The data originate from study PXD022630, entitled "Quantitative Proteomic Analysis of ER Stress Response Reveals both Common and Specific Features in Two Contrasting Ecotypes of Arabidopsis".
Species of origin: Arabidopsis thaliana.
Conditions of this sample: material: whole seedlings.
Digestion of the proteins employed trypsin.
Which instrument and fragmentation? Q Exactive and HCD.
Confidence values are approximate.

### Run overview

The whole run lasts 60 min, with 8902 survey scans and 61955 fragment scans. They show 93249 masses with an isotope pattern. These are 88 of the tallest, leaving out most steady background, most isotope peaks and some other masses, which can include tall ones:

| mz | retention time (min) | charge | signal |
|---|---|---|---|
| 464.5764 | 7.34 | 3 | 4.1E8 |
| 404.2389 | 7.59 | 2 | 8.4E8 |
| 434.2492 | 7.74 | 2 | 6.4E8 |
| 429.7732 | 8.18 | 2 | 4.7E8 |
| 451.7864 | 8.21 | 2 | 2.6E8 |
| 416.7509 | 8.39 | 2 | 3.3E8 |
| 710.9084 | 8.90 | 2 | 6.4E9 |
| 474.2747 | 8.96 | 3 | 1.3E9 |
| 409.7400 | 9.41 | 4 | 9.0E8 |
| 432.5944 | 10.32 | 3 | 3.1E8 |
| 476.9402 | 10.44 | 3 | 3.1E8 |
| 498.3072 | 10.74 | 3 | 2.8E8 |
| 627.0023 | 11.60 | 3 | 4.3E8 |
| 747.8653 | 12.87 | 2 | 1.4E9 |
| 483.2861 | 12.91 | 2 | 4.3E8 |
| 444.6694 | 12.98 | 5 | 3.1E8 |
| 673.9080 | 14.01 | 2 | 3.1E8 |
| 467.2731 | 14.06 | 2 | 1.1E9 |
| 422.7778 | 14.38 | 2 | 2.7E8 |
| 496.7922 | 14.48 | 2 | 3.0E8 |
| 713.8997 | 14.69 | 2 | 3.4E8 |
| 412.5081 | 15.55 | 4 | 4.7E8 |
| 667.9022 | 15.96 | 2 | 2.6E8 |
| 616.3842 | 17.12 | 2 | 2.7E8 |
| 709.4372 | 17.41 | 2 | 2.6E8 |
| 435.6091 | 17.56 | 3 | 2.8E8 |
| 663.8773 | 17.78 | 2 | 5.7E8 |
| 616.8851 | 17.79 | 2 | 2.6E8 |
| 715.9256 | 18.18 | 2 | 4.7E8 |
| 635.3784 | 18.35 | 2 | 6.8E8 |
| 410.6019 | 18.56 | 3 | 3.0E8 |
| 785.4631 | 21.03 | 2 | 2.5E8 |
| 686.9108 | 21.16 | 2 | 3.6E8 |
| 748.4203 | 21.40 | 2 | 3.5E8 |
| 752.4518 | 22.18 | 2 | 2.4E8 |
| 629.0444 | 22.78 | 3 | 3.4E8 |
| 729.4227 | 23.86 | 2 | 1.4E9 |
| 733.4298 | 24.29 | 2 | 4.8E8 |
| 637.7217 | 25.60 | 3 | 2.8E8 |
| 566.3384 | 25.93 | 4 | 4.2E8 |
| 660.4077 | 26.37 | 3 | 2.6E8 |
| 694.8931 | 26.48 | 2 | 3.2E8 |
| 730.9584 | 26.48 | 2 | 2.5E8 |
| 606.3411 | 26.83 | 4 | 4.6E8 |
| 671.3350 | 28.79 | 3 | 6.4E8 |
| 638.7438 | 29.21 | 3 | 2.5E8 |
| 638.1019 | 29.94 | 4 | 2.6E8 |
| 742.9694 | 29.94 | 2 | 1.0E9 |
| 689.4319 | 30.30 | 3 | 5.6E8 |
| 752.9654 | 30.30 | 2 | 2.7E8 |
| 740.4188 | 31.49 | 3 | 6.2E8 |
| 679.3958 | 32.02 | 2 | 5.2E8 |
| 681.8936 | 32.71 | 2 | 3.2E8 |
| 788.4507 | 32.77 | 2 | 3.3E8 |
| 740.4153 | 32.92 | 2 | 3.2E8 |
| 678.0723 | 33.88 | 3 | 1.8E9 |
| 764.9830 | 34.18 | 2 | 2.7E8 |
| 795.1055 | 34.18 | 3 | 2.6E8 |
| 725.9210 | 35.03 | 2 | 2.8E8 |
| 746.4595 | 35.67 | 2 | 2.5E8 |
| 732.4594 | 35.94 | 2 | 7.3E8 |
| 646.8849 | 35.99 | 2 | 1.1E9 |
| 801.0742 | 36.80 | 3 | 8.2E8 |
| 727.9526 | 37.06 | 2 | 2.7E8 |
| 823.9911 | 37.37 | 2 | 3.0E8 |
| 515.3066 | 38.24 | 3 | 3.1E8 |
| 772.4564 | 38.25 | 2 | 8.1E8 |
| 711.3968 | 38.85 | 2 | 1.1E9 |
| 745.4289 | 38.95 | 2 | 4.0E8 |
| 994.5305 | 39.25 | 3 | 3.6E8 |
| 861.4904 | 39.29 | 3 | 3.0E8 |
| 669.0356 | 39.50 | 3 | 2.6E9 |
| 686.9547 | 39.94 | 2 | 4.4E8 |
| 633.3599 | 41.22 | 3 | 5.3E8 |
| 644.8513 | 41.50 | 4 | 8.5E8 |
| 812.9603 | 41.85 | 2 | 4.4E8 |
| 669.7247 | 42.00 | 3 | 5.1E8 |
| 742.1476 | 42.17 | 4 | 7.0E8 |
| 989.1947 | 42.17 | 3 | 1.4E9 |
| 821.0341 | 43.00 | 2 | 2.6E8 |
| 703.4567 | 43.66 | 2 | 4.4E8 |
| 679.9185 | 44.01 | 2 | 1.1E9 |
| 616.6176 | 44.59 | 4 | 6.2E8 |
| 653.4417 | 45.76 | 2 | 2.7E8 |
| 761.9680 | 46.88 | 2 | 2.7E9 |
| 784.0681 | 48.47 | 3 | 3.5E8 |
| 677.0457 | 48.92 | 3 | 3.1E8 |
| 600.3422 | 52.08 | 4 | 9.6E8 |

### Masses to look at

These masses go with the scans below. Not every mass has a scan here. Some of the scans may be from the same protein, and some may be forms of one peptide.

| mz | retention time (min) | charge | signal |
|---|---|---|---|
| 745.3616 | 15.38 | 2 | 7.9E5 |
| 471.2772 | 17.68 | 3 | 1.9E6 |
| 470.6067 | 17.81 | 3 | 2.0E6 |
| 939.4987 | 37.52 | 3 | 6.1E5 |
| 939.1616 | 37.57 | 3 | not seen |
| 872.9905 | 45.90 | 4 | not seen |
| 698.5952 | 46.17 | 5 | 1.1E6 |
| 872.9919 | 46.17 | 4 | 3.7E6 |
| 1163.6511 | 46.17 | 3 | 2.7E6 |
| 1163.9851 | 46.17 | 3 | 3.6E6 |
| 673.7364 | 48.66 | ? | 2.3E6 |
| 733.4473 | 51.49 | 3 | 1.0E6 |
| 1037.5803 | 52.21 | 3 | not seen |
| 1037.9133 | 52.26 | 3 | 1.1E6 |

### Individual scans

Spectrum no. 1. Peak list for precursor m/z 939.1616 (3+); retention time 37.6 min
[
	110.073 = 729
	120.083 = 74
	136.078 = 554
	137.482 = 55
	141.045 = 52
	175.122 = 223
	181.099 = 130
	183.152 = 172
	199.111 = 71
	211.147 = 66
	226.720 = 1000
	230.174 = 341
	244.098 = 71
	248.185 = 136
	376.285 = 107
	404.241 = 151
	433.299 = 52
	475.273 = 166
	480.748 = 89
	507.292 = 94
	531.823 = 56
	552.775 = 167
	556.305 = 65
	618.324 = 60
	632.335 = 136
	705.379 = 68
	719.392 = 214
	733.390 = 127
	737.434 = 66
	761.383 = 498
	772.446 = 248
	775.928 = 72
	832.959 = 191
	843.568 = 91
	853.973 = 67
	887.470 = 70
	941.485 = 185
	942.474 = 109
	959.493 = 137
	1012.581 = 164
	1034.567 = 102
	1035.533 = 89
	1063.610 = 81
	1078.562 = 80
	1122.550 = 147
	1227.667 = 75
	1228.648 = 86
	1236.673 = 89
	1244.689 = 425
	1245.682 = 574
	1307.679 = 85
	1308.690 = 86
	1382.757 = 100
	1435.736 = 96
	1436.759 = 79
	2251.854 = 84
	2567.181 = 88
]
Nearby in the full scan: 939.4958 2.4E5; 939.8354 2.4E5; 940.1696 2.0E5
Best hit: [+229.1629]-SSPMEPTYLAQHPLFDQINELR
Chance of being right: 90%
Other possibilities: none
Source protein: Lysine-specific demethylase JMJ30 (JMJ30, Q8RWR1)
Matched peaks: 110.073 = imm H, 120.083 = imm F, 136.078 = imm Y, 175.122 = y1, 230.174 = cleaved tag, 404.241 = b2, 632.335 = b4, 733.390 = a5, 761.383 = b5, 772.446 = y6, 887.470 = y7, 941.485 = b7-H2O, 942.474 = b7-H2O iso1, 959.493 = b7, 1122.550 = b8, 1227.667 = y10-NH3, 1244.689 = y10, 1245.682 = y10 iso1

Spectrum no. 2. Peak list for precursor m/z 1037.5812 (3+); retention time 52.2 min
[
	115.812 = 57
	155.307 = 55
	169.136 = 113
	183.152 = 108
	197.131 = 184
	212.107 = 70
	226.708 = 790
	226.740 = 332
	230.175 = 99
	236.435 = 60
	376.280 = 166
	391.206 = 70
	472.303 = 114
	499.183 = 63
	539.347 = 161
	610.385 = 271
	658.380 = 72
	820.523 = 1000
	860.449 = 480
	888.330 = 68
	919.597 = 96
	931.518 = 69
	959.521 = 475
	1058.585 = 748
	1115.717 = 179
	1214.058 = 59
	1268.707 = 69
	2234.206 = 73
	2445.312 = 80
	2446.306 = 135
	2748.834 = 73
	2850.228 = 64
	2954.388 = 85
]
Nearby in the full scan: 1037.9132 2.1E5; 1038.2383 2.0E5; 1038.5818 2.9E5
Best hit: [+229.1629]-LEWSDVVPLTQDDGPNPVVPIAYK[+229.1629]
Chance of being right: 99%
Other possibilities: none
Source protein: Protein farnesyltransferase/geranylgeranyltransferase type-1 subunit alpha (FTA, Q9LX33)
Matched peaks: 169.136 = int. VP-CO, 197.131 = int. VP, 212.107 = int. PN, 230.175 = cleaved tag, 376.280 = y1, 472.303 = b2, 539.347 = y2, 610.385 = y3, 658.380 = b3, 820.523 = y5, 860.449 = b5, 919.597 = y6, 931.518 = a6, 959.521 = b6, 1058.585 = b7, 1115.717 = y8

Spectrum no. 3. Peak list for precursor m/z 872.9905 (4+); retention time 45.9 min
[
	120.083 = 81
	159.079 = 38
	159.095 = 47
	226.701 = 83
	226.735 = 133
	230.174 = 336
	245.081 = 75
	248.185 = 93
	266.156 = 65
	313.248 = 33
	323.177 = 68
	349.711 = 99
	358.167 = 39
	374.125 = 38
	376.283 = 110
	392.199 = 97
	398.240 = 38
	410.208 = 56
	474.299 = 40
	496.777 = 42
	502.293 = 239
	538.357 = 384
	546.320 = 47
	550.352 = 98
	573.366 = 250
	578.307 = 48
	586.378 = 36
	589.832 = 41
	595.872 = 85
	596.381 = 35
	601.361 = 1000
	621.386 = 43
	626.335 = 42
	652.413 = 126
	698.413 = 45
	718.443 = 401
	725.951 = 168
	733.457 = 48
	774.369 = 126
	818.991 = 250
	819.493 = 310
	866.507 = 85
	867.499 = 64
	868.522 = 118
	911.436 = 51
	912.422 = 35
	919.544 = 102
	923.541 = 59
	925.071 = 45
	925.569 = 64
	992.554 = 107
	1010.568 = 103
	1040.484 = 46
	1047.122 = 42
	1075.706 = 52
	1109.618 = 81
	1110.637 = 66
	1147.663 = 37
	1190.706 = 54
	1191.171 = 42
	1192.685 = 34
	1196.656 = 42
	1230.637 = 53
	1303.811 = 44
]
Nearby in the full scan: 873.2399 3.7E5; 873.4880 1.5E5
Best hit: [+229.1629]-TGNVPPAGSVSAEDELVWFLDK[+229.1629]PASSK[+229.1629]
Chance of being right: 99%
Other possibilities: none
Source protein: 6-phosphogluconolactonase 3, chloroplastic (PGL3, Q84WW2)
Matched peaks: 120.083 = imm F, 159.079 = int. SA, 159.095 = imm W, 230.174 = cleaved tag, 245.081 = int. ED, 266.156 = int. PPA, 323.177 = int. PPAG, 358.167 = int. DEL, 374.125 = int. EDE, 376.283 = y1, 410.208 = int. PPAGS, 474.299 = a3, 502.293 = b3, 538.357 = y6++, 546.320 = y10+++, 550.352 = y3, 573.366 = a4, 586.378 = int. LDK[+229.1629], 595.872 = y7++, 596.381 = y7++ iso1, 601.361 = b4, 621.386 = y4, 652.413 = y8++, 698.413 = b5, 718.443 = y5, 725.951 = y9++, 733.457 = int. FLDK[+229.1629], 818.991 = y10++, 819.493 = y10++ iso1, 866.507 = b7, 867.499 = b7 iso1, 868.522 = y11++, 923.541 = b8, 925.071 = y12++, 925.569 = y12++ iso1, 992.554 = b9-H2O, 1010.568 = b9, 1047.122 = y14++, 1075.706 = y6, 1109.618 = b10, 1110.637 = b10 iso1, 1196.656 = b11, 1303.811 = y8

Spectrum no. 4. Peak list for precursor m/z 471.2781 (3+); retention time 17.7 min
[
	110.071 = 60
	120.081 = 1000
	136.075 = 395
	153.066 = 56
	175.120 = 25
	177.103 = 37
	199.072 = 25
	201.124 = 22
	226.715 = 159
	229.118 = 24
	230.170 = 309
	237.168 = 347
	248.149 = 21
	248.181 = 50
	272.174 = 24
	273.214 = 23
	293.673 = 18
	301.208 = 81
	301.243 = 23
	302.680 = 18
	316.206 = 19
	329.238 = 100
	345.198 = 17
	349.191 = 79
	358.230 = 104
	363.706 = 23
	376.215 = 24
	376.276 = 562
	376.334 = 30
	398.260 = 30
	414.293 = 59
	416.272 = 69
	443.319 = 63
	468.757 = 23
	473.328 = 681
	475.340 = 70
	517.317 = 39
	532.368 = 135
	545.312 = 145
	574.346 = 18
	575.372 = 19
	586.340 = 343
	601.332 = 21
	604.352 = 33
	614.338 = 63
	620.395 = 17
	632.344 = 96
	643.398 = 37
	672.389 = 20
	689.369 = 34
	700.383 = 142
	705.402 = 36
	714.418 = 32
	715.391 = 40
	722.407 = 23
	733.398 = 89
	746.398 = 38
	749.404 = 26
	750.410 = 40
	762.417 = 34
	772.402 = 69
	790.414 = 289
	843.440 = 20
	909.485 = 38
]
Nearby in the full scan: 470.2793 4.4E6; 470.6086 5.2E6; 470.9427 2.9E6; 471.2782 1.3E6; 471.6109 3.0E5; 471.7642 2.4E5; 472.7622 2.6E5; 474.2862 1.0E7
Best hit: [+229.1629]-VSESTGFPK[+229.1629] selected as M+2
Chance of being right: 99%
Other possibilities: none
Source protein: 6-phosphogluconolactonase 3, chloroplastic (PGL3, Q84WW2)
Matched peaks: 120.081 = imm F, 230.170 = cleaved tag, 237.168 = y2++, 301.243 = a1, 329.238 = b1, 376.276 = y1, 398.260 = b2-H2O, 416.272 = b2, 473.328 = y2, 517.317 = a3, 545.312 = b3, 604.352 = a4, 614.338 = b4-H2O, 620.395 = y3, 632.344 = b4, 705.402 = parent++, 733.398 = b5, 762.417 = a6, 772.402 = b6-H2O, 790.414 = b6

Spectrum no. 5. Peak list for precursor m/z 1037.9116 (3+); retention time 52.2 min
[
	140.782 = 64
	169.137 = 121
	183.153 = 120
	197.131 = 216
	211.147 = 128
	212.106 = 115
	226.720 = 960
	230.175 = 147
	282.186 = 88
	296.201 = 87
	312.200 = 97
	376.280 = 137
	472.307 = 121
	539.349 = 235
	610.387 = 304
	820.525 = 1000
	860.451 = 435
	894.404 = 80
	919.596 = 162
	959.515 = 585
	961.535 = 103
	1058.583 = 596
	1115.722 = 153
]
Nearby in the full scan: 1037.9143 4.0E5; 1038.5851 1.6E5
Best hit: [+229.1629]-LEWSDVVPLTQDDGPNPVVPIAYK[+229.1629] selected as M+1
Chance of being right: 50%
Other possibilities: [+229.1629]-LEWSDVVPLTQDDGPN[+0.9840]PVVPIAYK[+229.1629] (prob. 30%); [+229.1629]-LEWSDVVPLTQ[+0.9840]DDGPNPVVPIAYK[+229.1629] (prob. 10%)
Source protein: Protein farnesyltransferase/geranylgeranyltransferase type-1 subunit alpha (FTA, Q9LX33)
Matched peaks for the first candidate: 169.137 = int. VP-CO, 183.153 = int. PL-CO, 197.131 = int. VP, 211.147 = int. PL, 212.106 = int. PN, 230.175 = cleaved tag, 282.186 = int. PIA, 296.201 = int. VVP, 312.200 = int. PLT, 376.280 = y1, 472.307 = b2, 539.349 = y2, 610.387 = y3, 820.525 = y5, 860.451 = b5, 919.596 = y6, 959.515 = b6, 1058.583 = b7, 1115.722 = y8

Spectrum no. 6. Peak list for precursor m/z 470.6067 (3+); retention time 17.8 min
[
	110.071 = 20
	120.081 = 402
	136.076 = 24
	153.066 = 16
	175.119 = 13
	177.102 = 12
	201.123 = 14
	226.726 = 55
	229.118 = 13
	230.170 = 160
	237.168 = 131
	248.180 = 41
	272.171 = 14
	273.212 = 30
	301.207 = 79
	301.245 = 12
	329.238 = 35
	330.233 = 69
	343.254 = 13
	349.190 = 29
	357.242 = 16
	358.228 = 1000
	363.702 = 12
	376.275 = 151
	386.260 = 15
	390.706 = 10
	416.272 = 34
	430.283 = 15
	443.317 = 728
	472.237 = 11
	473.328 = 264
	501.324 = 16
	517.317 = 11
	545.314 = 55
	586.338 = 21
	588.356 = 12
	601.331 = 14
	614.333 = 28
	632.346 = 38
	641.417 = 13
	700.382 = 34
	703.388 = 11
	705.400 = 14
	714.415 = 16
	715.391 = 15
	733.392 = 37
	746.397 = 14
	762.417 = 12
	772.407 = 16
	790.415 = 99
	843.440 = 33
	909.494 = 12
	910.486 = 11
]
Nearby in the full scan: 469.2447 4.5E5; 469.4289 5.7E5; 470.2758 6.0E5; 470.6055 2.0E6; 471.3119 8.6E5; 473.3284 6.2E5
Best hit: [+229.1629]-VSESTGFPK[+229.1629]
Chance of being right: 90%
Other possibilities: none
Source protein: 6-phosphogluconolactonase 3, chloroplastic (PGL3, Q84WW2)
Matched peaks: 120.081 = imm F, 230.170 = cleaved tag, 237.168 = y2++, 301.245 = a1, 329.238 = b1, 376.275 = y1, 416.272 = b2, 473.328 = y2, 517.317 = a3, 545.314 = b3, 614.333 = b4-H2O, 632.346 = b4, 705.400 = parent++, 733.392 = b5, 762.417 = a6, 772.407 = b6-H2O, 790.415 = b6

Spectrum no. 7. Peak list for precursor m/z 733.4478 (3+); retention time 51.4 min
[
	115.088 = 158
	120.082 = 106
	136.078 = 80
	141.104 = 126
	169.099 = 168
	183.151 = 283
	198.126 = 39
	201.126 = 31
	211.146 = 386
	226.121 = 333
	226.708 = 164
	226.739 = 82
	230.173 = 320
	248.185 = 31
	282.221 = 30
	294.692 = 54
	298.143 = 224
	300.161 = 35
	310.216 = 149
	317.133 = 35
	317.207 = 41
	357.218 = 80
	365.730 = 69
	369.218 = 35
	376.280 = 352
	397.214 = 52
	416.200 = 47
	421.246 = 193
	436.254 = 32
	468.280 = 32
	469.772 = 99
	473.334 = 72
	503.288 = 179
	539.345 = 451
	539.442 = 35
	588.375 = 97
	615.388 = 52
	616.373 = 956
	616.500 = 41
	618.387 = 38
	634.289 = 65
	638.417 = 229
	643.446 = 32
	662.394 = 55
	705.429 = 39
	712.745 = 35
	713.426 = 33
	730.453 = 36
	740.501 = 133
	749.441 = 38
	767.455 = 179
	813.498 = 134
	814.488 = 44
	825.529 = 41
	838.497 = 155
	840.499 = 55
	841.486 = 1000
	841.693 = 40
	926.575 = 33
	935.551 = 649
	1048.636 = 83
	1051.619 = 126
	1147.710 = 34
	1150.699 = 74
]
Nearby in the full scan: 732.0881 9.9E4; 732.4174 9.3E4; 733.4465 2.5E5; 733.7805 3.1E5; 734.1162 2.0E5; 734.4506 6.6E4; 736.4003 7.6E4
Best hit: [+229.1629]-SWLPQPLVLPAEVYK[+229.1629]
Chance of being right: 99%
Other possibilities: none
Source protein: 3-beta hydroxysteroid dehydrogenase/isomerase domain-containing protein (AXX17_At2g30100, A0A178VWL8)
Matched peaks: 136.078 = imm Y, 141.104 = int. PA-CO, 169.099 = int. PA, 183.151 = int. LP-CO, 198.126 = int. PQ-CO, 211.146 = int. LP, 226.121 = int. PQ, 230.173 = cleaved tag, 298.143 = int. PAE, 300.161 = int. AEV, 310.216 = int. PLV, 317.207 = b1, 376.280 = y1, 397.214 = int. PAEV, 436.254 = int. LPQP, 468.280 = y6++, 503.288 = b2, 539.345 = y2, 588.375 = a3, 616.373 = b3, 638.417 = y3, 713.426 = b4, 749.441 = y4-H2O, 767.455 = y4, 813.498 = a5, 814.488 = a5 iso1, 838.497 = y5, 841.486 = b5, 935.551 = y6, 1048.636 = y7, 1051.619 = b7, 1147.710 = y8, 1150.699 = b8

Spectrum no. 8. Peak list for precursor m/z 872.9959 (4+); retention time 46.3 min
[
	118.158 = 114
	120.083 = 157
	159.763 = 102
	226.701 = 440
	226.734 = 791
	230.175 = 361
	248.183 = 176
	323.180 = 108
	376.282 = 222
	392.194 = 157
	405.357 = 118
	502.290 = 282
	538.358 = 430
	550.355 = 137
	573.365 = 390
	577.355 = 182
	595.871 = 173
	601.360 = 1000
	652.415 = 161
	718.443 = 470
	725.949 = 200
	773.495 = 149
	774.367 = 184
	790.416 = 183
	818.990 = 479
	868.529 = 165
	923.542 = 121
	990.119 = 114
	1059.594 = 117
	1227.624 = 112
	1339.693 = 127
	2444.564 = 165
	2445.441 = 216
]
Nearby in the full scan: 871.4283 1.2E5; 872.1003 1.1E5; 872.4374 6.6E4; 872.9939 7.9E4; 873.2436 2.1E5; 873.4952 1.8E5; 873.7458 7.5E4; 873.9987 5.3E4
Same precursor as scan 3 and at about the same time. The peaks in common include that scan's y3, y5, y6++, y7++, y8++, y9++, y10++ and y11++.
Best hit: [+229.1629]-TGNVPPAGSVSAEDELVWFLDK[+229.1629]PASSK[+229.1629]
Chance of being right: 90%
Other possibilities: none
Source protein: 6-phosphogluconolactonase 3, chloroplastic (PGL3, Q84WW2)
Matched peaks: 120.083 = imm F, 230.175 = cleaved tag, 323.180 = int. PPAG, 376.282 = y1, 502.290 = b3, 538.358 = y6++, 550.355 = y3, 573.365 = a4, 595.871 = y7++, 601.360 = b4, 652.415 = y8++, 718.443 = y5, 725.949 = y9++, 818.990 = y10++, 868.529 = y11++, 923.542 = b8

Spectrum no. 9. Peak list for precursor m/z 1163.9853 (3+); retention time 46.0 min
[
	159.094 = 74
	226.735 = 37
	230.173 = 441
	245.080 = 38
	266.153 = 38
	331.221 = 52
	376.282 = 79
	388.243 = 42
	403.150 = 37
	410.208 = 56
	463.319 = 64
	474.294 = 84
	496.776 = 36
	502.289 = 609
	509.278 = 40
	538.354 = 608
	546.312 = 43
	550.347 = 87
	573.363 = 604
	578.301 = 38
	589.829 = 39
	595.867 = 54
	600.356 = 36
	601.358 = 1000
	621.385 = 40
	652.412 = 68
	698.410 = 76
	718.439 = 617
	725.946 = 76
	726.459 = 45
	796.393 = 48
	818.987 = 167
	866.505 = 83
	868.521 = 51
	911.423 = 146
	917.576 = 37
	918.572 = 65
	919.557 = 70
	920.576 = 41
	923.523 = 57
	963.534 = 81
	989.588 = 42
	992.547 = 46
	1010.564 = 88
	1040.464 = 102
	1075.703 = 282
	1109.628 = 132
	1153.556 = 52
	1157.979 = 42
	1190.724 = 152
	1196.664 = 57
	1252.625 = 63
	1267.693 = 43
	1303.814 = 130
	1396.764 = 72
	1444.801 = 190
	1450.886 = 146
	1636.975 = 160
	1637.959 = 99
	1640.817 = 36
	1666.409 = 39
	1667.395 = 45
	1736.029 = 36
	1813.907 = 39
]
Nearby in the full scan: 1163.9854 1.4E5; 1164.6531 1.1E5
Best hit: [+229.1629]-TGNVPPAGSVSAEDELVWFLDK[+229.1629]PASSK[+229.1629] selected as M+1
Chance of being right: 99%
Other possibilities: none
Source protein: 6-phosphogluconolactonase 3, chloroplastic (PGL3, Q84WW2)
Matched peaks: 159.094 = imm W, 230.173 = cleaved tag, 245.080 = int. ED, 266.153 = int. PPA, 331.221 = b1, 376.282 = y1, 388.243 = b2, 403.150 = int. SAED, 410.208 = int. PPAGS, 474.294 = a3, 502.289 = b3, 509.278 = int. PPAGSV, 538.354 = y6++, 546.312 = int. LVWF, 550.347 = y3, 573.363 = a4, 595.867 = y7++, 601.358 = b4, 621.385 = y4, 652.412 = y8++, 698.410 = b5, 718.439 = y5, 725.946 = y9++, 726.459 = y9++ iso1, 818.987 = y10++, 866.505 = b7, 868.521 = y11++, 923.523 = b8, 989.588 = y13++, 992.547 = b9-H2O, 1010.564 = b9, 1075.703 = y6, 1109.628 = b10, 1157.979 = parent-NH3+++, 1190.724 = y7, 1196.664 = b11, 1267.693 = b12, 1303.814 = y8, 1444.801 = y23++, 1450.886 = y9, 1636.975 = y10, 1637.959 = y10 iso1, 1640.817 = b15, 1736.029 = y11

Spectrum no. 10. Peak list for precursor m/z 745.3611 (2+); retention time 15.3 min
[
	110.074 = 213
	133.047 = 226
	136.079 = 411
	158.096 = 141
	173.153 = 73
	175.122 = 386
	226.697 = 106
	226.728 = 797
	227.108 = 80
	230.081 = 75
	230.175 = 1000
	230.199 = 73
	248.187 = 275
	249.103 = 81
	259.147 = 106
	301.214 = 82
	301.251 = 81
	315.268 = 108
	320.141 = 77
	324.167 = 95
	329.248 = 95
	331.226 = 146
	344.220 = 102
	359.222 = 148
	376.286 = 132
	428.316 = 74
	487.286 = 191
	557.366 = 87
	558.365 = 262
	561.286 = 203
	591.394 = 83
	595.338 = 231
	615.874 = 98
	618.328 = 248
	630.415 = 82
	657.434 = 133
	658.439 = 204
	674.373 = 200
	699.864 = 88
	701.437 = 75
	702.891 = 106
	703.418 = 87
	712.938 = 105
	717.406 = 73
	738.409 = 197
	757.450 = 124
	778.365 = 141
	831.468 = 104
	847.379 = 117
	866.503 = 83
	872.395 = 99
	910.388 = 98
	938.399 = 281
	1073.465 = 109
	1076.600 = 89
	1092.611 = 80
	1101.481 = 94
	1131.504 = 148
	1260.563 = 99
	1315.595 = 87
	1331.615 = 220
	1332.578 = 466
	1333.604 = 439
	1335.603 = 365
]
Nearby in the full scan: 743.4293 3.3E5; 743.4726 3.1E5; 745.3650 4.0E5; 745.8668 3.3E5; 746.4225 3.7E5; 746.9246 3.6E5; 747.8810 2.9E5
Best hit: [+229.1629]-EQMC[+57.0215]C[+57.0215]YLTR
Chance of being right: 99%
Other possibilities: none
Source protein: tRNA uridine 5-carboxymethylaminomethyl modification enzyme C-terminal subdomain domain-containing protein (AXX17_At2g08580, A0A178VS88)
Matched peaks: 133.047 = imm C(cam), 136.079 = imm Y, 158.096 = y1-NH3, 175.122 = y1, 230.175 = cleaved tag, 259.147 = y2-NH3, 331.226 = a1, 359.222 = b1, 487.286 = b2, 618.328 = b3, 778.365 = b4, 872.395 = y6, 938.399 = b5, 1073.465 = a6, 1101.481 = b6, 1131.504 = y8, 1315.595 = b8

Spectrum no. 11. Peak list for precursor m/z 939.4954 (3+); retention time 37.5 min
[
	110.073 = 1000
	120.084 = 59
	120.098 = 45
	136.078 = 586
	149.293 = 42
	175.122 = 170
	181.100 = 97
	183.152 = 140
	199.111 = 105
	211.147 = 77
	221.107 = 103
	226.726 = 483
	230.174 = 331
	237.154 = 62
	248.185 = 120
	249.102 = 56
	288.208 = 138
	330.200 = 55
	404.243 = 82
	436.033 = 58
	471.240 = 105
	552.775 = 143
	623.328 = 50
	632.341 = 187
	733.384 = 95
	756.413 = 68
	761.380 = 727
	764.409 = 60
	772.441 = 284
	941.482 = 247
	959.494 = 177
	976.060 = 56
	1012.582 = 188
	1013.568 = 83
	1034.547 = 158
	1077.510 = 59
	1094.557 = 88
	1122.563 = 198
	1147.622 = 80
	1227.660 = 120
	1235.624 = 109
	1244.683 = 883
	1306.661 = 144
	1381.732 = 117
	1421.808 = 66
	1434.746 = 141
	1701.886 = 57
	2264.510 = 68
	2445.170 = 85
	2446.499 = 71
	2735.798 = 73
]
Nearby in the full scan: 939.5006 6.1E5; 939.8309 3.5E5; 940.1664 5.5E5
Best hit: [+229.1629]-SSPMEPTYLAQHPLFDQINELR selected as M+1
Chance of being right: 99%
Other possibilities: none
Source protein: Lysine-specific demethylase JMJ30 (JMJ30, Q8RWR1)
Matched peaks: 110.073 = imm H, 120.084 = imm F, 136.078 = imm Y, 175.122 = y1, 181.100 = int. PT-H2O, 183.152 = int. PL-CO, 199.111 = int. PT, 211.147 = int. PL, 230.174 = cleaved tag, 288.208 = y2, 404.243 = b2, 632.341 = b4, 733.384 = a5, 761.380 = b5, 772.441 = y6, 941.482 = b7-H2O, 959.494 = b7, 1034.547 = y8, 1094.557 = a8, 1122.563 = b8, 1147.622 = y9, 1227.660 = y10-NH3, 1235.624 = b9, 1244.683 = y10, 1306.661 = b10, 1381.732 = y11, 1434.746 = b11

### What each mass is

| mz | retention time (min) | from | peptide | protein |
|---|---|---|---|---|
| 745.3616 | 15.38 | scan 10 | [+229.1629]-EQMC[+57.0215]C[+57.0215]YLTR | tRNA uridine 5-carboxymethylaminomethyl modification enzyme C-terminal subdomain domain-containing protein (A0A178VS88) |
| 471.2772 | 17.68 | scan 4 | [+229.1629]-VSESTGFPK[+229.1629] selected as M+2 | PGL3 |
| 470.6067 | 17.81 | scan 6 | [+229.1629]-VSESTGFPK[+229.1629] | PGL3 |
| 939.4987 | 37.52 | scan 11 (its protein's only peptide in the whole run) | [+229.1629]-SSPMEPTYLAQHPLFDQINELR selected as M+1 | JMJ30 (rests on one peptide) |
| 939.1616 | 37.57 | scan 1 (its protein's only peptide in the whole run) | [+229.1629]-SSPMEPTYLAQHPLFDQINELR | JMJ30 (rests on one peptide) |
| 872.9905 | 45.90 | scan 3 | [+229.1629]-TGNVPPAGSVSAEDELVWFLDK[+229.1629]PASSK[+229.1629] | PGL3 |
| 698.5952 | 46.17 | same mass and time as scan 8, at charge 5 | [+229.1629]-TGNVPPAGSVSAEDELVWFLDK[+229.1629]PASSK[+229.1629] | PGL3 |
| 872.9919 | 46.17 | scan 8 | [+229.1629]-TGNVPPAGSVSAEDELVWFLDK[+229.1629]PASSK[+229.1629] | PGL3 |
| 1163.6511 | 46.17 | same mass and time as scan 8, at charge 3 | [+229.1629]-TGNVPPAGSVSAEDELVWFLDK[+229.1629]PASSK[+229.1629] | PGL3 |
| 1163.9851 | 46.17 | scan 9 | [+229.1629]-TGNVPPAGSVSAEDELVWFLDK[+229.1629]PASSK[+229.1629] selected as M+1 | PGL3 |
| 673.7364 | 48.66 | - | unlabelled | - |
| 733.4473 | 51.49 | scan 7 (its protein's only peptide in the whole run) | [+229.1629]-SWLPQPLVLPAEVYK[+229.1629] | 3-beta hydroxysteroid dehydrogenase/isomerase domain-containing protein (A0A178VWL8) (rests on one peptide) |
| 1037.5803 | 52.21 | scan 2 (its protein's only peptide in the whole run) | [+229.1629]-LEWSDVVPLTQDDGPNPVVPIAYK[+229.1629] | FTA (rests on one peptide) |
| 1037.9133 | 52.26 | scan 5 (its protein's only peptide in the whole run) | [+229.1629]-LEWSDVVPLTQDDGPNPVVPIAYK[+229.1629] selected as M+1 (uncertain) | FTA (rests on one peptide) |

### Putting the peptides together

- Scans 3, 4, 6, 8 and 9: 2 peptides of 6-phosphogluconolactonase 3, chloroplastic (PGL3, Q84WW2). These scans cover residues 212-220 and 298-324 of its 325 residues.